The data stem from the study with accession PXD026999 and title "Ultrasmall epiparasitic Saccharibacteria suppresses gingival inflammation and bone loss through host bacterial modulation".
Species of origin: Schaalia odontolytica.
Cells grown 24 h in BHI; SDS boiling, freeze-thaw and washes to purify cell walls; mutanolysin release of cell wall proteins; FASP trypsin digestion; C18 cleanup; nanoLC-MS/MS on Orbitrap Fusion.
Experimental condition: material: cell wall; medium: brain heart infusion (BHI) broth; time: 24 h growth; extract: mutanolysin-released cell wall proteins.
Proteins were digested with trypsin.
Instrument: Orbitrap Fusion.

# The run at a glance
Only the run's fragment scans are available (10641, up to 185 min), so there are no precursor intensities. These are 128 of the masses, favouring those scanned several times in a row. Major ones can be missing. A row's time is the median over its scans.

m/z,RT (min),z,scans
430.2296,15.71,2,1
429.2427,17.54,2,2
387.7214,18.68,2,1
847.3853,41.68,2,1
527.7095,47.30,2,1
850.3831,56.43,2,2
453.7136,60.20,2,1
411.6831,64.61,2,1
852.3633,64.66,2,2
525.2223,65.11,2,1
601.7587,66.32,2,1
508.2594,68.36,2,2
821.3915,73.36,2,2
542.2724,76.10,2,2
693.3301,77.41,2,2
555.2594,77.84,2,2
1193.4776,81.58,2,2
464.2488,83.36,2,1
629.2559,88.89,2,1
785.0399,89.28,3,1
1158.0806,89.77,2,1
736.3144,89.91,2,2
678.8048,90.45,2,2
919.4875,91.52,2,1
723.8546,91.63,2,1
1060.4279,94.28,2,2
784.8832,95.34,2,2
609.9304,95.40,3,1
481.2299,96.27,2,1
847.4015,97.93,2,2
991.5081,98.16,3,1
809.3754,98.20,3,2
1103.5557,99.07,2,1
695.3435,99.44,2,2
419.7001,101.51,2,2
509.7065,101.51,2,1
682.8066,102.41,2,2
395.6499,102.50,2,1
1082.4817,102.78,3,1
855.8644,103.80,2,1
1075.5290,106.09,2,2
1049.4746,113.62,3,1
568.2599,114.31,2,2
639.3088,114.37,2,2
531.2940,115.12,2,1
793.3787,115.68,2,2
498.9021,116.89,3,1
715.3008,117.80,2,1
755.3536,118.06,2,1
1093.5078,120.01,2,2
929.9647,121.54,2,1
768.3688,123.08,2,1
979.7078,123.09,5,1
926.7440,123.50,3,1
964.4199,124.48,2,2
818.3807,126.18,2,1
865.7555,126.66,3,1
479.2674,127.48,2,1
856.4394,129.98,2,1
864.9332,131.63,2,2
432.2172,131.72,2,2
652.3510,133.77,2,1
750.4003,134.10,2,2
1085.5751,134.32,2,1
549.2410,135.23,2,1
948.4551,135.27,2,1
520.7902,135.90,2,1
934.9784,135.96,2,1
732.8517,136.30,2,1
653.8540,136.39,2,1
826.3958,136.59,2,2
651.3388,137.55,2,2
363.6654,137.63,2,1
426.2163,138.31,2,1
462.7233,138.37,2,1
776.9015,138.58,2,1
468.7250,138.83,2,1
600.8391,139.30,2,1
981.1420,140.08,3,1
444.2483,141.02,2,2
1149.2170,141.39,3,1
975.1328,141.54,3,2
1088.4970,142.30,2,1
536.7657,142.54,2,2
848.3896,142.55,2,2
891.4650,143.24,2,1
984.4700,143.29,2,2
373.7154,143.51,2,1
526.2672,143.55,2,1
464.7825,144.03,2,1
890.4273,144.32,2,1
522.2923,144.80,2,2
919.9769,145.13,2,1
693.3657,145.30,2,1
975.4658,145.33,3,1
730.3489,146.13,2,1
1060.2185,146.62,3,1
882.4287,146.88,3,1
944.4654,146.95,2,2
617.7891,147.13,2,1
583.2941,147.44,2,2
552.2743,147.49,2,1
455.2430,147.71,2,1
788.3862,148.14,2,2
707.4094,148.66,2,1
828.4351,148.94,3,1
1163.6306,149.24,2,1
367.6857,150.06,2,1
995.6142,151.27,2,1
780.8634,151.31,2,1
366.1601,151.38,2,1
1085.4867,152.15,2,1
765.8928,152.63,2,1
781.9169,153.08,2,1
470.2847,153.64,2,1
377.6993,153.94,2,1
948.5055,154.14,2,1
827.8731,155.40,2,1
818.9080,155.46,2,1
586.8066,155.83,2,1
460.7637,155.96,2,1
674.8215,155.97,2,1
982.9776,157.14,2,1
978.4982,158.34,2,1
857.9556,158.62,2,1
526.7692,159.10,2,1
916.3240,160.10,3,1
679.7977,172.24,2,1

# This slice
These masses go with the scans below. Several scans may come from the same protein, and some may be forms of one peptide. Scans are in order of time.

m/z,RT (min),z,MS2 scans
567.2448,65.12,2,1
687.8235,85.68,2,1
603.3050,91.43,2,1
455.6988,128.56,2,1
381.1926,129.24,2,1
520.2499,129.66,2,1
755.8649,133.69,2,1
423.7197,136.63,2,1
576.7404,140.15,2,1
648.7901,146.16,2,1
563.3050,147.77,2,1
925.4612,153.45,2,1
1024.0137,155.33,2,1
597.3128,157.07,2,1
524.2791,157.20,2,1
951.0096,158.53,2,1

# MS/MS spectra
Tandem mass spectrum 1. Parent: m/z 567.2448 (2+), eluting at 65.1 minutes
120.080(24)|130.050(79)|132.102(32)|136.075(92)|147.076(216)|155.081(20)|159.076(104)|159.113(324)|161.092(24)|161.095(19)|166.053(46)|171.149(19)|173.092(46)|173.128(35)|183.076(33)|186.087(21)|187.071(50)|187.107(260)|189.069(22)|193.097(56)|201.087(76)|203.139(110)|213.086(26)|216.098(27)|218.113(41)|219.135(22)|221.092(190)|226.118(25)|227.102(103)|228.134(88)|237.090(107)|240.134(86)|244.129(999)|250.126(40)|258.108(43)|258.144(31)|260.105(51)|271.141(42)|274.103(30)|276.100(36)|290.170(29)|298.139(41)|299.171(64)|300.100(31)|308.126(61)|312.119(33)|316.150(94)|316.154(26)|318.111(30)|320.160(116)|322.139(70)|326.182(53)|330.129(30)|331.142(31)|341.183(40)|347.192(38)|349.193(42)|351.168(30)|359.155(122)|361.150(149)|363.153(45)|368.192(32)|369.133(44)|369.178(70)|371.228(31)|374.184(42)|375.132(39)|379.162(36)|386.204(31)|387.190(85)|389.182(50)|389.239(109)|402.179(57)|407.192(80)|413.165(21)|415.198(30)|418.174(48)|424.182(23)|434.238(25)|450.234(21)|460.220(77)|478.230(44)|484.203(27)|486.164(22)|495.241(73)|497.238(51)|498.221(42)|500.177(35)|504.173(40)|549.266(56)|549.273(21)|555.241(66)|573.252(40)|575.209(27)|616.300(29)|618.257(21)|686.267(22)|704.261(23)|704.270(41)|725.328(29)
Interpreted peaks: 147.076: y1; 244.129: y2; 359.155: y3; 618.257: y6; 187.107: b2; 316.150: b3; 387.190: b4; 573.252: b6; 130.050: y1-NH3; 226.118: y2-H2O; 227.102: y2-NH3; 413.165: y4-NH3; 298.139: b3-H2O; 369.178: b4-H2O; 498.221: b5-H2O; 555.241: b6-H2O; 159.113: a2; 258.108: internal AEG; 260.105: internal GMA; 300.100: internal EGM-H2O; 312.119: internal EAE-H2O; 318.111: internal EGM; 330.129: internal EAE; 375.132: internal GMAD
Likeliest peptide: SVEAEGMADPQ (99%)

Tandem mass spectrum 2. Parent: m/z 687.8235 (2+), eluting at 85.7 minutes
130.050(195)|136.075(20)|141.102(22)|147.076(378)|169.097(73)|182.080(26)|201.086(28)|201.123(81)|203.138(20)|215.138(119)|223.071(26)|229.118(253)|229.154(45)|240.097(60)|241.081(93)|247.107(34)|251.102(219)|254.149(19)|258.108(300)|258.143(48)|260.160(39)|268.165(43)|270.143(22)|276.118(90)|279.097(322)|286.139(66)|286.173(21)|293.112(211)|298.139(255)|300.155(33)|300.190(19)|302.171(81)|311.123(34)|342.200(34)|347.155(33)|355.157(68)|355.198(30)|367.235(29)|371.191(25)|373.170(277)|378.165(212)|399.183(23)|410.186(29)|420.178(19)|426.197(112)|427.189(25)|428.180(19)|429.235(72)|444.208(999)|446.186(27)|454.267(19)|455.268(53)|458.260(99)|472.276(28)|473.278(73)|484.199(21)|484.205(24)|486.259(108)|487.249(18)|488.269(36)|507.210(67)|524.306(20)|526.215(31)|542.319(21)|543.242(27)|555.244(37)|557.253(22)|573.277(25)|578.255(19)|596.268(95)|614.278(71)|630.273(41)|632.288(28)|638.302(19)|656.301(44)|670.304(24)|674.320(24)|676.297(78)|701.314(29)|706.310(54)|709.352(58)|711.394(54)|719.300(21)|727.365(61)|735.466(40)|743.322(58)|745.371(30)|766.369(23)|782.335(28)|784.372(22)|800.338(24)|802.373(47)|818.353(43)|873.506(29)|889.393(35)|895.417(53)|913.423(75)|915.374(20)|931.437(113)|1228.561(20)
Interpreted peaks: 147.076: y1; 276.118: y2; 347.155: y3; 444.208: y4; 630.273: y6; 701.314: y7; 889.393: y9; 258.143: b3; 373.170: b4; 486.259: b5; 573.277: b6; 745.371: b8; 931.437: b10; 1228.561: b13; 130.050: y1-NH3; 258.108: y2-H2O; 426.197: y4-H2O; 427.189: y4-NH3; 555.244: y5-H2O; 355.157: b4-H2O; 727.365: b8-H2O; 784.372: b9-H2O; 913.423: b10-H2O; 458.260: a5; 141.102: internal PA-CO; 169.097: internal PA; 201.086: internal AE; 201.123: internal IS; 229.118: internal ID; 286.139: internal GID; 298.139: internal EPA; 302.171: internal IST; 342.200: internal IDI; 429.235: internal IDIS
Likeliest peptide: SGIDISTAGEPAEQ (99%)

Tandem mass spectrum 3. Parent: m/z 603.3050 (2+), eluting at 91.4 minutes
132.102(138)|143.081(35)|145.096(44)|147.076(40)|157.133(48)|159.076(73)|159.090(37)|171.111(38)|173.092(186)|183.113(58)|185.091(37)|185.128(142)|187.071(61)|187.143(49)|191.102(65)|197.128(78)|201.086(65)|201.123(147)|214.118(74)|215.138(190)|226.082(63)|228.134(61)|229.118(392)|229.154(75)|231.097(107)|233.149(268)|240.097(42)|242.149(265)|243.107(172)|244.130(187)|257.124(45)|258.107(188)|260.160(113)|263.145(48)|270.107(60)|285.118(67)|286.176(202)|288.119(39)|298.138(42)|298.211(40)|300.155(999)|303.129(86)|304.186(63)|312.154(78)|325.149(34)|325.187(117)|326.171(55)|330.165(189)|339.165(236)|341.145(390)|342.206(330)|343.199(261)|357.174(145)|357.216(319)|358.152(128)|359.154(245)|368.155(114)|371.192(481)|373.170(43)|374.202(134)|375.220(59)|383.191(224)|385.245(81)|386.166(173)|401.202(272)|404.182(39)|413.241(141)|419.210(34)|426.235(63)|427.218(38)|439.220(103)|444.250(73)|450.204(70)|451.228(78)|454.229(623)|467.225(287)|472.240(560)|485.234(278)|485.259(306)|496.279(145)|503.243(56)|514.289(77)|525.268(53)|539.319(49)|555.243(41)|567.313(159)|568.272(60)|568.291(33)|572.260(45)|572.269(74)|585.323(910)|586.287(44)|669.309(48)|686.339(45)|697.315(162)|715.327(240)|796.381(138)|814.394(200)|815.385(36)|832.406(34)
Interpreted peaks: 132.102: y1; 260.160: y2; 374.202: y3; 303.129: b4; 503.243: b6; 832.406: b9; 242.149: y2-H2O; 357.174: y3-NH3; 686.339: y6-NH3; 285.118: b4-H2O; 386.166: b5-H2O; 485.234: b6-H2O; 586.287: b7-H2O; 715.327: b8-H2O; 814.394: b9-H2O
Likeliest peptide: GSGTTVTEVNQL (90%)

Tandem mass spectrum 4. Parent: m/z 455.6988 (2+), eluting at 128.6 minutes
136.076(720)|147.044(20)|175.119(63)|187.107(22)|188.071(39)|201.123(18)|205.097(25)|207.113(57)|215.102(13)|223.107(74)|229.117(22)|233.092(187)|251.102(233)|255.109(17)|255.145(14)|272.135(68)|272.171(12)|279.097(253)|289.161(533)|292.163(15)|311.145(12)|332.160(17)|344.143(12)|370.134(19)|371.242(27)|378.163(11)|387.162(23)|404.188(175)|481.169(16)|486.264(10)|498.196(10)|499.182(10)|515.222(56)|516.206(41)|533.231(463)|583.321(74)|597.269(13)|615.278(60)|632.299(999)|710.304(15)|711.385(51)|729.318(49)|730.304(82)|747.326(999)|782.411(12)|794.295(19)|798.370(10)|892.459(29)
Interpreted peaks: 175.119: y1; 289.161: y2; 404.188: y3; 533.231: y4; 632.299: y5; 747.326: y6; 279.097: b2; 378.163: b3; 272.135: y2-NH3; 387.162: y3-NH3; 515.222: y4-H2O; 516.206: y4-NH3; 615.278: y5-NH3; 729.318: y6-H2O; 730.304: y6-NH3; 251.102: a2; 187.107: internal DV-CO; 201.123: internal VE-CO; 215.102: internal DV; 229.117: internal VE; 344.143: internal DVE; 136.076: imm. Y
Likeliest peptide: YDVEDNR (99%)

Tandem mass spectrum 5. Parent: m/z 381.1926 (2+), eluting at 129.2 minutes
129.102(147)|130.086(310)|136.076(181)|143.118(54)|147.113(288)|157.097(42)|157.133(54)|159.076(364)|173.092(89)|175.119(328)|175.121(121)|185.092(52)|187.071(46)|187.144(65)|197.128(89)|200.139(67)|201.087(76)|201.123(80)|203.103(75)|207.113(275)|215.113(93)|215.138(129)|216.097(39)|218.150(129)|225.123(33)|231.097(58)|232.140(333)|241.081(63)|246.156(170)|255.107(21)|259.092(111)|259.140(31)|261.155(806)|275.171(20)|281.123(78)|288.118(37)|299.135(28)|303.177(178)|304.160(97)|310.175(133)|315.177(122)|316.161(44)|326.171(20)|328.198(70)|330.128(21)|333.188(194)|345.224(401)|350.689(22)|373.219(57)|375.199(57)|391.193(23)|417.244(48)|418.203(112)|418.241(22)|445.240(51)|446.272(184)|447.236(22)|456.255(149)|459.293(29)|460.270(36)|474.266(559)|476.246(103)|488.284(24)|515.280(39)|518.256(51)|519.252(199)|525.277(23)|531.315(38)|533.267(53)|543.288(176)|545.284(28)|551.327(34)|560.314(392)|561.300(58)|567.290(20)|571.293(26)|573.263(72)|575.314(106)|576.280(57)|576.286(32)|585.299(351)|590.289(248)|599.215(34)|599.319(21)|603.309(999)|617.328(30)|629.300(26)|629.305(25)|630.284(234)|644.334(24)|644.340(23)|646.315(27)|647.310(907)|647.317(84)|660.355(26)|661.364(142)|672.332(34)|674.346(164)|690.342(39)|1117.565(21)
Interpreted peaks: 175.119: y1; 232.140: y2; 345.224: y3; 474.266: y4; 603.309: y5; 674.346: y6; 159.076: b2; 288.118: b3; 215.113: y2-NH3; 328.198: y3-NH3; 456.255: y4-H2O; 585.299: y5-H2O; 330.128: internal AEE
Likeliest peptide: SAEEIGR (99%)

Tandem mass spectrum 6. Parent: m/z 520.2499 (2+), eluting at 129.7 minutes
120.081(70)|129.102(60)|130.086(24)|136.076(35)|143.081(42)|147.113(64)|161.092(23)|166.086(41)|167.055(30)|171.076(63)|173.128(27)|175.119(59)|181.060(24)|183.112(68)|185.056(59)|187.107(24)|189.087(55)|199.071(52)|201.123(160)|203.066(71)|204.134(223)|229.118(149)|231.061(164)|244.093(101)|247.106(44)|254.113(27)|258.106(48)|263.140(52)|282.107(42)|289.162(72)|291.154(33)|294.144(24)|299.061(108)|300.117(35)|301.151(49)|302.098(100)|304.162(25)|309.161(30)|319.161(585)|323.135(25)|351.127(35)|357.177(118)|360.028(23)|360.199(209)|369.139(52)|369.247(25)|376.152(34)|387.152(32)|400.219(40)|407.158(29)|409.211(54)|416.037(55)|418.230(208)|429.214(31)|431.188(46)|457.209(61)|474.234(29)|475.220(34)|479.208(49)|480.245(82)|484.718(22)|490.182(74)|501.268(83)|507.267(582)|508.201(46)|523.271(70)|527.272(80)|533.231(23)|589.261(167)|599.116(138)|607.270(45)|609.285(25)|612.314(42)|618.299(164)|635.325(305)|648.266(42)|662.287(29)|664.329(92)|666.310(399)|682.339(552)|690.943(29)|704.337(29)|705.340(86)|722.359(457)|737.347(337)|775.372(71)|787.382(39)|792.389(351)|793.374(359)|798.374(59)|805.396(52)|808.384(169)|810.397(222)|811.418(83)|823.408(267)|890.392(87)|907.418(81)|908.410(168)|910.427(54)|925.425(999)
Interpreted peaks: 175.119: y1; 289.162: y2; 360.199: y3; 507.267: y4; 635.325: y5; 722.359: y6; 823.408: y7; 618.299: y5-NH3; 805.396: y7-H2O; 199.071: b2-H2O; 300.117: b3-H2O; 387.152: b4-H2O; 189.087: a2; 120.081: imm. F
Likeliest peptide: ESTSQFANR (90%)

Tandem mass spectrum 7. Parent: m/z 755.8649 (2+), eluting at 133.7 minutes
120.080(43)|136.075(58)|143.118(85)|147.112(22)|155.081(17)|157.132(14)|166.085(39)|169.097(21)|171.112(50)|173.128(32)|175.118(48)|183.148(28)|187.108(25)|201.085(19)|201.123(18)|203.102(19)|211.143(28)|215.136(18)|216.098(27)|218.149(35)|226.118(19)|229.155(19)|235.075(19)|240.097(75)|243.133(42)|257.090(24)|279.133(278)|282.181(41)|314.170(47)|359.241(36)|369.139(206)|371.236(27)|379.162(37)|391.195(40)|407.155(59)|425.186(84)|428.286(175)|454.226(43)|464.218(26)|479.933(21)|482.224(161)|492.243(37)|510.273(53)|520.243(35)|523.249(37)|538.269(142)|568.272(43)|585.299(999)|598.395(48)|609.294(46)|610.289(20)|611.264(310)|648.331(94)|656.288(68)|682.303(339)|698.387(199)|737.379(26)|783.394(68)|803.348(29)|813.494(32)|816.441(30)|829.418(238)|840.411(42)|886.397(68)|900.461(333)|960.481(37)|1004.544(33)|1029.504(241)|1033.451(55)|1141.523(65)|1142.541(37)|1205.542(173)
Interpreted peaks: 175.118: y1; 391.195: y3; 585.299: y5; 698.387: y6; 829.418: y7; 900.461: y8; 1029.504: y9; 240.097: b2; 369.139: b3; 482.224: b4; 611.264: b5; 682.303: b6; 568.272: y5-NH3; 464.218: b4-H2O; 454.226: a4; 183.148: internal LP-CO; 201.085: internal EA; 211.143: internal LP; 243.133: internal EL; 314.170: internal LEA
Likeliest peptide: [-17.0265]-QQELEAMLPPSER (99%)

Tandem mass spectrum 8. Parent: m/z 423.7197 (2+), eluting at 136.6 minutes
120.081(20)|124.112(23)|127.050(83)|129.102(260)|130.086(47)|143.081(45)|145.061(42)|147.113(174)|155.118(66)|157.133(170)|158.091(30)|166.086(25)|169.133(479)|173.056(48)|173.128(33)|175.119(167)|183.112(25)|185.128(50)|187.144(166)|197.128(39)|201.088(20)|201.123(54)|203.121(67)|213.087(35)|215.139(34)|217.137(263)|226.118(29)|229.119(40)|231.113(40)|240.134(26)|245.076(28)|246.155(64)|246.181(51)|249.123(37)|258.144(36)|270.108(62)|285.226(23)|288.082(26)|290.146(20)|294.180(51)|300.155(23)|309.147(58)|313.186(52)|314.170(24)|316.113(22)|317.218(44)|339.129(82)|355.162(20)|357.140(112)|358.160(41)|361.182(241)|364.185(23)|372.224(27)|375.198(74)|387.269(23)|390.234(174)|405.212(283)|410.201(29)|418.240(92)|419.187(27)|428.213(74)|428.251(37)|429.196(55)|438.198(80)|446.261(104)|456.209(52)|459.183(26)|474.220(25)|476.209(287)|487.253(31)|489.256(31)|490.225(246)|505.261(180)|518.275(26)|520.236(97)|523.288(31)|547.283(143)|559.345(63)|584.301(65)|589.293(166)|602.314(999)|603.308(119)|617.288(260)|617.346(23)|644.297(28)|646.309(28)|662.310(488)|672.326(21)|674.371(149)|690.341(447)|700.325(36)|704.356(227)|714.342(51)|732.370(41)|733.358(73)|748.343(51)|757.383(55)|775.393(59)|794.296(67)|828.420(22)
Interpreted peaks: 175.119: y1; 246.155: y2; 375.198: y3; 490.225: y4; 603.308: y5; 704.356: y6; 775.393: y7; 143.081: b2; 158.091: y1-NH3; 757.383: y7-H2O; 226.118: b3-H2O
Likeliest peptide: AATLDEAR (90%)

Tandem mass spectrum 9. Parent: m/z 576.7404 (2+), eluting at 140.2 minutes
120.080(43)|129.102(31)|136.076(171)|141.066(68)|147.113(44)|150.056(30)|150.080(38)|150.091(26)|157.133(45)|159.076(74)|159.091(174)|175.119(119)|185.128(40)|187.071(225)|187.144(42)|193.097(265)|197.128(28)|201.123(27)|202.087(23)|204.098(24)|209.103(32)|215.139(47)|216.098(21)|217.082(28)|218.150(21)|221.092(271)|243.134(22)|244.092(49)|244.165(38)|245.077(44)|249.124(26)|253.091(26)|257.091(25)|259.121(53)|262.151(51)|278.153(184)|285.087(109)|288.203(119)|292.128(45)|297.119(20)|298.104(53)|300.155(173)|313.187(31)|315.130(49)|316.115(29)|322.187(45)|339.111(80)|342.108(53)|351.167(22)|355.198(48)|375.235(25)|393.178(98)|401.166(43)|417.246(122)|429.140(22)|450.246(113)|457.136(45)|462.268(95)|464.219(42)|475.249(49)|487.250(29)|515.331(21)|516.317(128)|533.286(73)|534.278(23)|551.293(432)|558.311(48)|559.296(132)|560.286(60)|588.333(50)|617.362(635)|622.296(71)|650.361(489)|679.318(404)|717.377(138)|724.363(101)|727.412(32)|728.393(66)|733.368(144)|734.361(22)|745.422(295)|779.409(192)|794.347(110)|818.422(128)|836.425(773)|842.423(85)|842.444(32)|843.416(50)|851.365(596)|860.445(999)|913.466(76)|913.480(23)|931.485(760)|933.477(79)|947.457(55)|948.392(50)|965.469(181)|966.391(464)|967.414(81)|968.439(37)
Interpreted peaks: 175.119: y1; 262.151: y2; 375.235: y3; 462.268: y4; 622.296: y5; 679.318: y6; 794.347: y7; 851.365: y8; 966.391: y9; 948.392: y9-H2O; 159.091: imm. W
Likeliest peptide: WDGDGC[+57.0215]SISR (99%)

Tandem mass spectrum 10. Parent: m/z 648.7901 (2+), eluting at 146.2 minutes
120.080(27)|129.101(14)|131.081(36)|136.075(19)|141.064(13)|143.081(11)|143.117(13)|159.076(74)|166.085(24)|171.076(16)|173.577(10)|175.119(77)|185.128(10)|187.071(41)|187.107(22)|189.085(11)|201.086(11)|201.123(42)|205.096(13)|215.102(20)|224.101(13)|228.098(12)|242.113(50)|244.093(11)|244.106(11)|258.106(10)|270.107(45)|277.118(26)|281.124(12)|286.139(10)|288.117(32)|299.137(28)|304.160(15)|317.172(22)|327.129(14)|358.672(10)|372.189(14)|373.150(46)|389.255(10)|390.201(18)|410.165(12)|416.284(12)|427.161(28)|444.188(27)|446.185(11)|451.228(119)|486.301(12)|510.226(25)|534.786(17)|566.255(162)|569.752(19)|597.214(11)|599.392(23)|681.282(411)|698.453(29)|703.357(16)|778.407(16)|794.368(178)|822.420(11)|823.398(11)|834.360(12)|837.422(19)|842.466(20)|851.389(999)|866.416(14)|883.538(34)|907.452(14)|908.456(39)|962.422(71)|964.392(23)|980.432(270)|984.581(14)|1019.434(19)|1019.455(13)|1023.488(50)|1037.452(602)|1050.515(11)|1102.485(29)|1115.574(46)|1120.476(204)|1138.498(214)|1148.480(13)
Interpreted peaks: 175.119: y1; 304.160: y2; 451.228: y3; 566.255: y4; 681.282: y5; 794.368: y6; 851.389: y7; 980.432: y8; 1037.452: y9; 1138.498: y10; 569.752: y10 2+; 159.076: b2; 446.185: b5; 834.360: y7-NH3; 962.422: y8-H2O; 1019.434: y9-H2O; 510.226: y9-H2O 2+; 1120.476: y10-H2O; 141.064: b2-H2O; 242.113: b3-H2O; 299.137: b4-H2O; 131.081: a2; 171.076: internal ST-H2O; 187.071: internal GE; 189.085: internal ST; 244.093: internal GEG; 270.107: internal TGE-H2O; 277.118: internal FE; 286.139: internal GLD; 288.117: internal TGE; 120.080: imm. F
Likeliest peptide: ASTGEGLDDFER (99%)

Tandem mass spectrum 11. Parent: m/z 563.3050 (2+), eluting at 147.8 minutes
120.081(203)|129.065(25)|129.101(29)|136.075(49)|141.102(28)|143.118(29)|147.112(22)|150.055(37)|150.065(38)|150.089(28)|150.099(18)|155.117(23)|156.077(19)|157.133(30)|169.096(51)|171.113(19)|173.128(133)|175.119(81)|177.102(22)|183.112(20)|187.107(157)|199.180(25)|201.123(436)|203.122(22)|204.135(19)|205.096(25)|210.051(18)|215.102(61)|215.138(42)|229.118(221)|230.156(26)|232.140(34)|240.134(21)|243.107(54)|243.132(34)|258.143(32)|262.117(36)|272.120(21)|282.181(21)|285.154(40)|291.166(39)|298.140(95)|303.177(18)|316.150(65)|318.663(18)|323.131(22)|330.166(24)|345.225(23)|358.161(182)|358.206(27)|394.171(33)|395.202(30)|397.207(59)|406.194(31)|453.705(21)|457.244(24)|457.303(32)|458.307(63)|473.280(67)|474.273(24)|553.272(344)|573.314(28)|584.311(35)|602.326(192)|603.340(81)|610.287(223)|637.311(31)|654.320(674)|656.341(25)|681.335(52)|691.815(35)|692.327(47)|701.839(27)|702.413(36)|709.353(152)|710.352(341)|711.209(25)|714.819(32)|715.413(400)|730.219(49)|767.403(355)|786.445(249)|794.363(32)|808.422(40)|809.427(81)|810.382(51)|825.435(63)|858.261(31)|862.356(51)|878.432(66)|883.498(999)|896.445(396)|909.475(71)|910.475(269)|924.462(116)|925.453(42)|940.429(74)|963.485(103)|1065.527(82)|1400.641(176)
Interpreted peaks: 175.119: y1; 232.140: y2; 345.225: y3; 473.280: y4; 602.326: y5; 715.413: y6; 358.206: y6 2+; 786.445: y7; 883.498: y8; 129.065: b2; 243.107: b3; 584.311: y5-H2O; 323.131: b4-NH3; 394.171: b5-NH3; 282.181: internal PAL
Likeliest peptide: AGNPALEQLGR (99%)

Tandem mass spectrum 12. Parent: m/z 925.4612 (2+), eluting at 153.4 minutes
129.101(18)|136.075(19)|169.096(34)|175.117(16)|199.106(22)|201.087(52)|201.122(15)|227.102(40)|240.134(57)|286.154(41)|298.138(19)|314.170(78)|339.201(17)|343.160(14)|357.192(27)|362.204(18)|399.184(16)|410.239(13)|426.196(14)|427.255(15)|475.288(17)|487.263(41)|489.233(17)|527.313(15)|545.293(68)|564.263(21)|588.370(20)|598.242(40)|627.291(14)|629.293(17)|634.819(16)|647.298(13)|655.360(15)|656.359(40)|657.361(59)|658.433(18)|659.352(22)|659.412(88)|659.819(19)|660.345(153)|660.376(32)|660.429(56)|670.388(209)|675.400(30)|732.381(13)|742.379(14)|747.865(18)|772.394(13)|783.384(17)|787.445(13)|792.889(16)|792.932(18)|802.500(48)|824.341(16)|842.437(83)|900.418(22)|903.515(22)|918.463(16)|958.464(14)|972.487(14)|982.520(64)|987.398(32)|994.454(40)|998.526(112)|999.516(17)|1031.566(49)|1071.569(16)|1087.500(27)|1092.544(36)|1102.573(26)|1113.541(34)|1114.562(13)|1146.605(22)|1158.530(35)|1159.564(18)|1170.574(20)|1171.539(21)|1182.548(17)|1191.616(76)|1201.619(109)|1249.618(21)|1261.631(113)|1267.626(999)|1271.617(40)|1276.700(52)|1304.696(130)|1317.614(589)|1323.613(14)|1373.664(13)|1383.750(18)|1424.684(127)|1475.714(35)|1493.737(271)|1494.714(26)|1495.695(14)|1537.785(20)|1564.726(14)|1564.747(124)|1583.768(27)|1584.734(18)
Interpreted peaks: 175.117: y1; 670.388: y6; 842.437: y8; 998.526: y10; 1170.574: y12; 1267.626: y13; 1564.747: y16; 286.154: b2; 357.192: b3; 1249.618: y13-H2O; 1475.714: y15-H2O; 298.138: internal APE; 426.196: internal PGN[+0.9840]GV
Likeliest peptide: VWAPEPGN[+0.9840]GVGDPVEVAR (98%)

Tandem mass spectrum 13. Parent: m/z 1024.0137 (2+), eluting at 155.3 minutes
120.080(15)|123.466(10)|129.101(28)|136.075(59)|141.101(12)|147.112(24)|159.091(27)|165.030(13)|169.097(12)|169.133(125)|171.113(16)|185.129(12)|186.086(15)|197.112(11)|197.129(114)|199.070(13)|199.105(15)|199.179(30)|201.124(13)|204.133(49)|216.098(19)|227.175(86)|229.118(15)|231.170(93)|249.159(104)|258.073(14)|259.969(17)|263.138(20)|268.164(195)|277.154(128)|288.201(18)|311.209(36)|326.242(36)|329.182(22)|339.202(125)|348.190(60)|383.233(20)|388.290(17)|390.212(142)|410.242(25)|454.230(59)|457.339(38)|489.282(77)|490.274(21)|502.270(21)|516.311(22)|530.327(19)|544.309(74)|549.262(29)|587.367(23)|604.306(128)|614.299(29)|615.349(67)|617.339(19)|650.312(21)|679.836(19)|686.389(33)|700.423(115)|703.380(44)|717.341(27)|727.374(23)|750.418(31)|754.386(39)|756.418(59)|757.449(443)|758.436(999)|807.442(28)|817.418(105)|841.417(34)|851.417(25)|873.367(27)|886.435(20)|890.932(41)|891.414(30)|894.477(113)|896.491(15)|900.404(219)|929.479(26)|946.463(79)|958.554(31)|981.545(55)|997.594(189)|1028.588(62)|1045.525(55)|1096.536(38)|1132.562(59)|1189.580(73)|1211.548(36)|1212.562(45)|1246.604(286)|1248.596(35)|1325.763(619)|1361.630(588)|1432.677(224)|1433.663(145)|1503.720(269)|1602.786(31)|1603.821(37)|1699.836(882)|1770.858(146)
Interpreted peaks: 147.112: y1; 204.133: y2; 390.212: y3; 489.282: y4; 604.306: y5; 703.380: y6; 817.418: y7; 946.463: y8; 1045.525: y9; 1132.562: y10; 1189.580: y11; 1246.604: y12; 1361.630: y13; 1432.677: y14; 1503.720: y15; 1602.786: y16; 1699.836: y17; 1770.858: y18; 277.154: b2; 348.190: b3; 544.309: b5; 615.349: b6; 686.389: b7; 129.101: y1-H2O; 841.417: b9-NH3; 249.159: a2; 141.101: internal AP-CO; 169.097: internal AP; 169.133: internal PV-CO; 171.113: internal VA; 185.129: internal LA; 197.129: internal PV; 201.124: internal VE-CO; 229.118: internal VE; 268.164: internal APV; 339.202: internal APVA; 454.230: internal PVAAN[+0.9840]; 136.075: imm. Y; 159.091: imm. W
Likeliest peptide: YLAPVAAN[+0.9840]GGSVENVDVWGK (99%)

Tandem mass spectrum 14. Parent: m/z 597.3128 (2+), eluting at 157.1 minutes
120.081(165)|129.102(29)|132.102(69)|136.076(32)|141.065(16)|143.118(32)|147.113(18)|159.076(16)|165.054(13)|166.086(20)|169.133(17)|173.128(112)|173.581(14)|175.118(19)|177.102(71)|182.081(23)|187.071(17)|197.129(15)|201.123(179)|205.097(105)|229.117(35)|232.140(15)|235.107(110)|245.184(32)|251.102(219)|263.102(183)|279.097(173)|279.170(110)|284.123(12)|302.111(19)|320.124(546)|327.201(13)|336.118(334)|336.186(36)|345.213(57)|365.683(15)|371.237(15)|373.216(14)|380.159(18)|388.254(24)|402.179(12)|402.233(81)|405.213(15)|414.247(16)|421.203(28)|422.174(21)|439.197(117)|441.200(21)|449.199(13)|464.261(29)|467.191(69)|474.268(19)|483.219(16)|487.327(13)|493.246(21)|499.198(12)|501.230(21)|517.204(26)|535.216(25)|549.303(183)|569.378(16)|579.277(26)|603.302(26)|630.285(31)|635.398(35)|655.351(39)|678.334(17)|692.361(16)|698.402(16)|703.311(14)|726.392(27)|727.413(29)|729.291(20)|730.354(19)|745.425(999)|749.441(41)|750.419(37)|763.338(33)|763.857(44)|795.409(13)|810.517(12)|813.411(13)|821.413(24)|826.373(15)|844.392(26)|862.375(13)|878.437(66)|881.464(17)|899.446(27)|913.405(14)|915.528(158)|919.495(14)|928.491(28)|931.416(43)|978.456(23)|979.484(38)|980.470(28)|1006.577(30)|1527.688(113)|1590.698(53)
Interpreted peaks: 147.113: y1; 345.213: y3; 402.233: y4; 549.303: y5; 745.425: y7; 373.216: y7 2+; 915.528: y9; 279.097: b2; 336.118: b3; 449.199: b4; 129.102: y1-H2O; 327.201: y3-H2O; 727.413: y7-H2O; 251.102: a2; 169.133: internal PV-CO; 177.102: internal FG-CO; 197.129: internal PV; 205.097: internal FG; 120.081: imm. F; 136.076: imm. Y
Likeliest peptide: DYGIPVFGPTK (99%)

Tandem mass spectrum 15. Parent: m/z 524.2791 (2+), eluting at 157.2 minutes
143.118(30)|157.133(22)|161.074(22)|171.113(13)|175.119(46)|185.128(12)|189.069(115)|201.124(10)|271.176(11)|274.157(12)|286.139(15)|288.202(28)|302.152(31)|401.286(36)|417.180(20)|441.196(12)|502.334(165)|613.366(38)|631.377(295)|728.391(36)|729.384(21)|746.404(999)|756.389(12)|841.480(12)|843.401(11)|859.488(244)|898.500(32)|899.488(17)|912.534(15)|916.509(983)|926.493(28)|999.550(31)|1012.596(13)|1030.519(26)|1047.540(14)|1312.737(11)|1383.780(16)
Interpreted peaks: 175.119: y1; 288.202: y2; 401.286: y3; 502.334: y4; 631.377: y5; 746.404: y6; 859.488: y7; 916.509: y8; 189.069: b2; 302.152: b3; 417.180: b4; 271.176: y2-NH3; 613.366: y5-H2O; 728.391: y6-H2O; 841.480: y7-H2O; 898.500: y8-H2O; 899.488: y8-NH3; 161.074: a2; 274.157: a3; 143.118: internal GI-CO; 171.113: internal GI; 286.139: internal GID
Likeliest peptide: MGIDETILR (99%)

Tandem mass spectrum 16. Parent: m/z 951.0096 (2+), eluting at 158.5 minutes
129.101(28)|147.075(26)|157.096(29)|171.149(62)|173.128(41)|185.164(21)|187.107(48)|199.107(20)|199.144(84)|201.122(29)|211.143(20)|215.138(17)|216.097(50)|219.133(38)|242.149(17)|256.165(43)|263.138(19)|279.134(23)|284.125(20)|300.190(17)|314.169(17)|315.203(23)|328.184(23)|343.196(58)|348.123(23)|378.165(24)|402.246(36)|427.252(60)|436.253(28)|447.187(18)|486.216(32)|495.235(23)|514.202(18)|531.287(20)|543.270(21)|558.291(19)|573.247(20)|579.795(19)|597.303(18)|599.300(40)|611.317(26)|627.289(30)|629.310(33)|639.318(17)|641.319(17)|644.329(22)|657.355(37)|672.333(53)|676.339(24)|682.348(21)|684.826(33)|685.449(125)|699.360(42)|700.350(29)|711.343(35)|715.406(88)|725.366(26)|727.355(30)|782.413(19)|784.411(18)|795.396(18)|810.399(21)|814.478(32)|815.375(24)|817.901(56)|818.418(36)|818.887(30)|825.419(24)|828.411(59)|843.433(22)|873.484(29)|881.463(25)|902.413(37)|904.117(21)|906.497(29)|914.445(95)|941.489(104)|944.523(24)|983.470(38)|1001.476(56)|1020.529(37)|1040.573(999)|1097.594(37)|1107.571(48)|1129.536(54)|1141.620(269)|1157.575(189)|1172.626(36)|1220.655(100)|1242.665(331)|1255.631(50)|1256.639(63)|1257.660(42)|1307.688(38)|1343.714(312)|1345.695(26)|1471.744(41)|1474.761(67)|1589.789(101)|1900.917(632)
Interpreted peaks: 402.246: y3; 531.287: y4; 715.406: y6; 814.478: y7; 1040.573: y9; 1141.620: y10; 1242.665: y11; 1343.714: y12; 1474.761: y13; 1589.789: y14; 795.396: y14 2+; 199.144: b2; 427.252: b4; 558.291: b5; 843.433: b8-H2O; 171.149: a2; 199.107: internal TP; 314.169: internal ALE; 328.184: internal VID; 348.123: internal DMT
Likeliest peptide: VVIDMTTTPEVALEINR (99%)

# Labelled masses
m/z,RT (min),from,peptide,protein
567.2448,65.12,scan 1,SVEAEGMADPQ,Uncharacterized protein (A0A0V8RXS7)
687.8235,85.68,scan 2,SGIDISTAGEPAEQ,SUF system NifU family Fe-S cluster assembly protein (A0A857AAT6)
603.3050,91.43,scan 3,GSGTTVTEVNQL,ffh
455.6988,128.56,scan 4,YDVEDNR,Uncharacterized protein (A0A0V8RXS7)
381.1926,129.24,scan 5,SAEEIGR,SUF system NifU family Fe-S cluster assembly protein (A0A857AAT6)
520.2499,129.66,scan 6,ESTSQFANR,SUF system NifU family Fe-S cluster assembly protein (A0A857AAT6)
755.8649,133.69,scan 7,[-17.0265]-QQELEAMLPPSER,ffh
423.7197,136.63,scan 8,AATLDEAR,purD
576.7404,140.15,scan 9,WDGDGC[+57.0215]SISR,SUF system NifU family Fe-S cluster assembly protein (A0A857AAT6)
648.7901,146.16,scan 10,ASTGEGLDDFER,ffh
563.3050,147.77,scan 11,AGNPALEQLGR,purD
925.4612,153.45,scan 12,VWAPEPGN[+0.9840]GVGDPVEVAR,ffh
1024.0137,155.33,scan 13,YLAPVAAN[+0.9840]GGSVENVDVWGK,rpsF
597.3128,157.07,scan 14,DYGIPVFGPTK,purD
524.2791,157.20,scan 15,MGIDETILR,rpsF
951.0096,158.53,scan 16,VVIDMTTTPEVALEINR,rpsF

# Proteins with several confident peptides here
- Scans 1 and 4: 2 peptides of Uncharacterized protein (APY09_00305, A0A0V8RXS7). These scans cover residues 71-81 and 152-158 of its 272 residues.
- Scans 2, 5, 6 and 9: 4 peptides of SUF system NifU family Fe-S cluster assembly protein (FOC40_06485, A0A857AAT6). These scans cover residues 59-68, 82-88, 119-127 and 145-158 of its 158 residues.
- Scans 3, 7, 10 and 12: 4 peptides of Signal recognition particle protein (ffh, A0A857AB05). These scans cover residues 158-175, 275-286, 405-416 and 480-492 of its 527 residues.
- Scans 8, 11 and 14: 3 peptides of Phosphoribosylamine--glycine ligase (purD, A0A2I1HYC0). These scans cover residues 35-45, 87-97 and 404-411 of its 444 residues.
- Scans 13, 15 and 16: 3 peptides of Small ribosomal subunit protein bS6 (rpsF, A0A0V8S049). These scans cover residues 26-45, 61-77 and 79-87 of its 96 residues.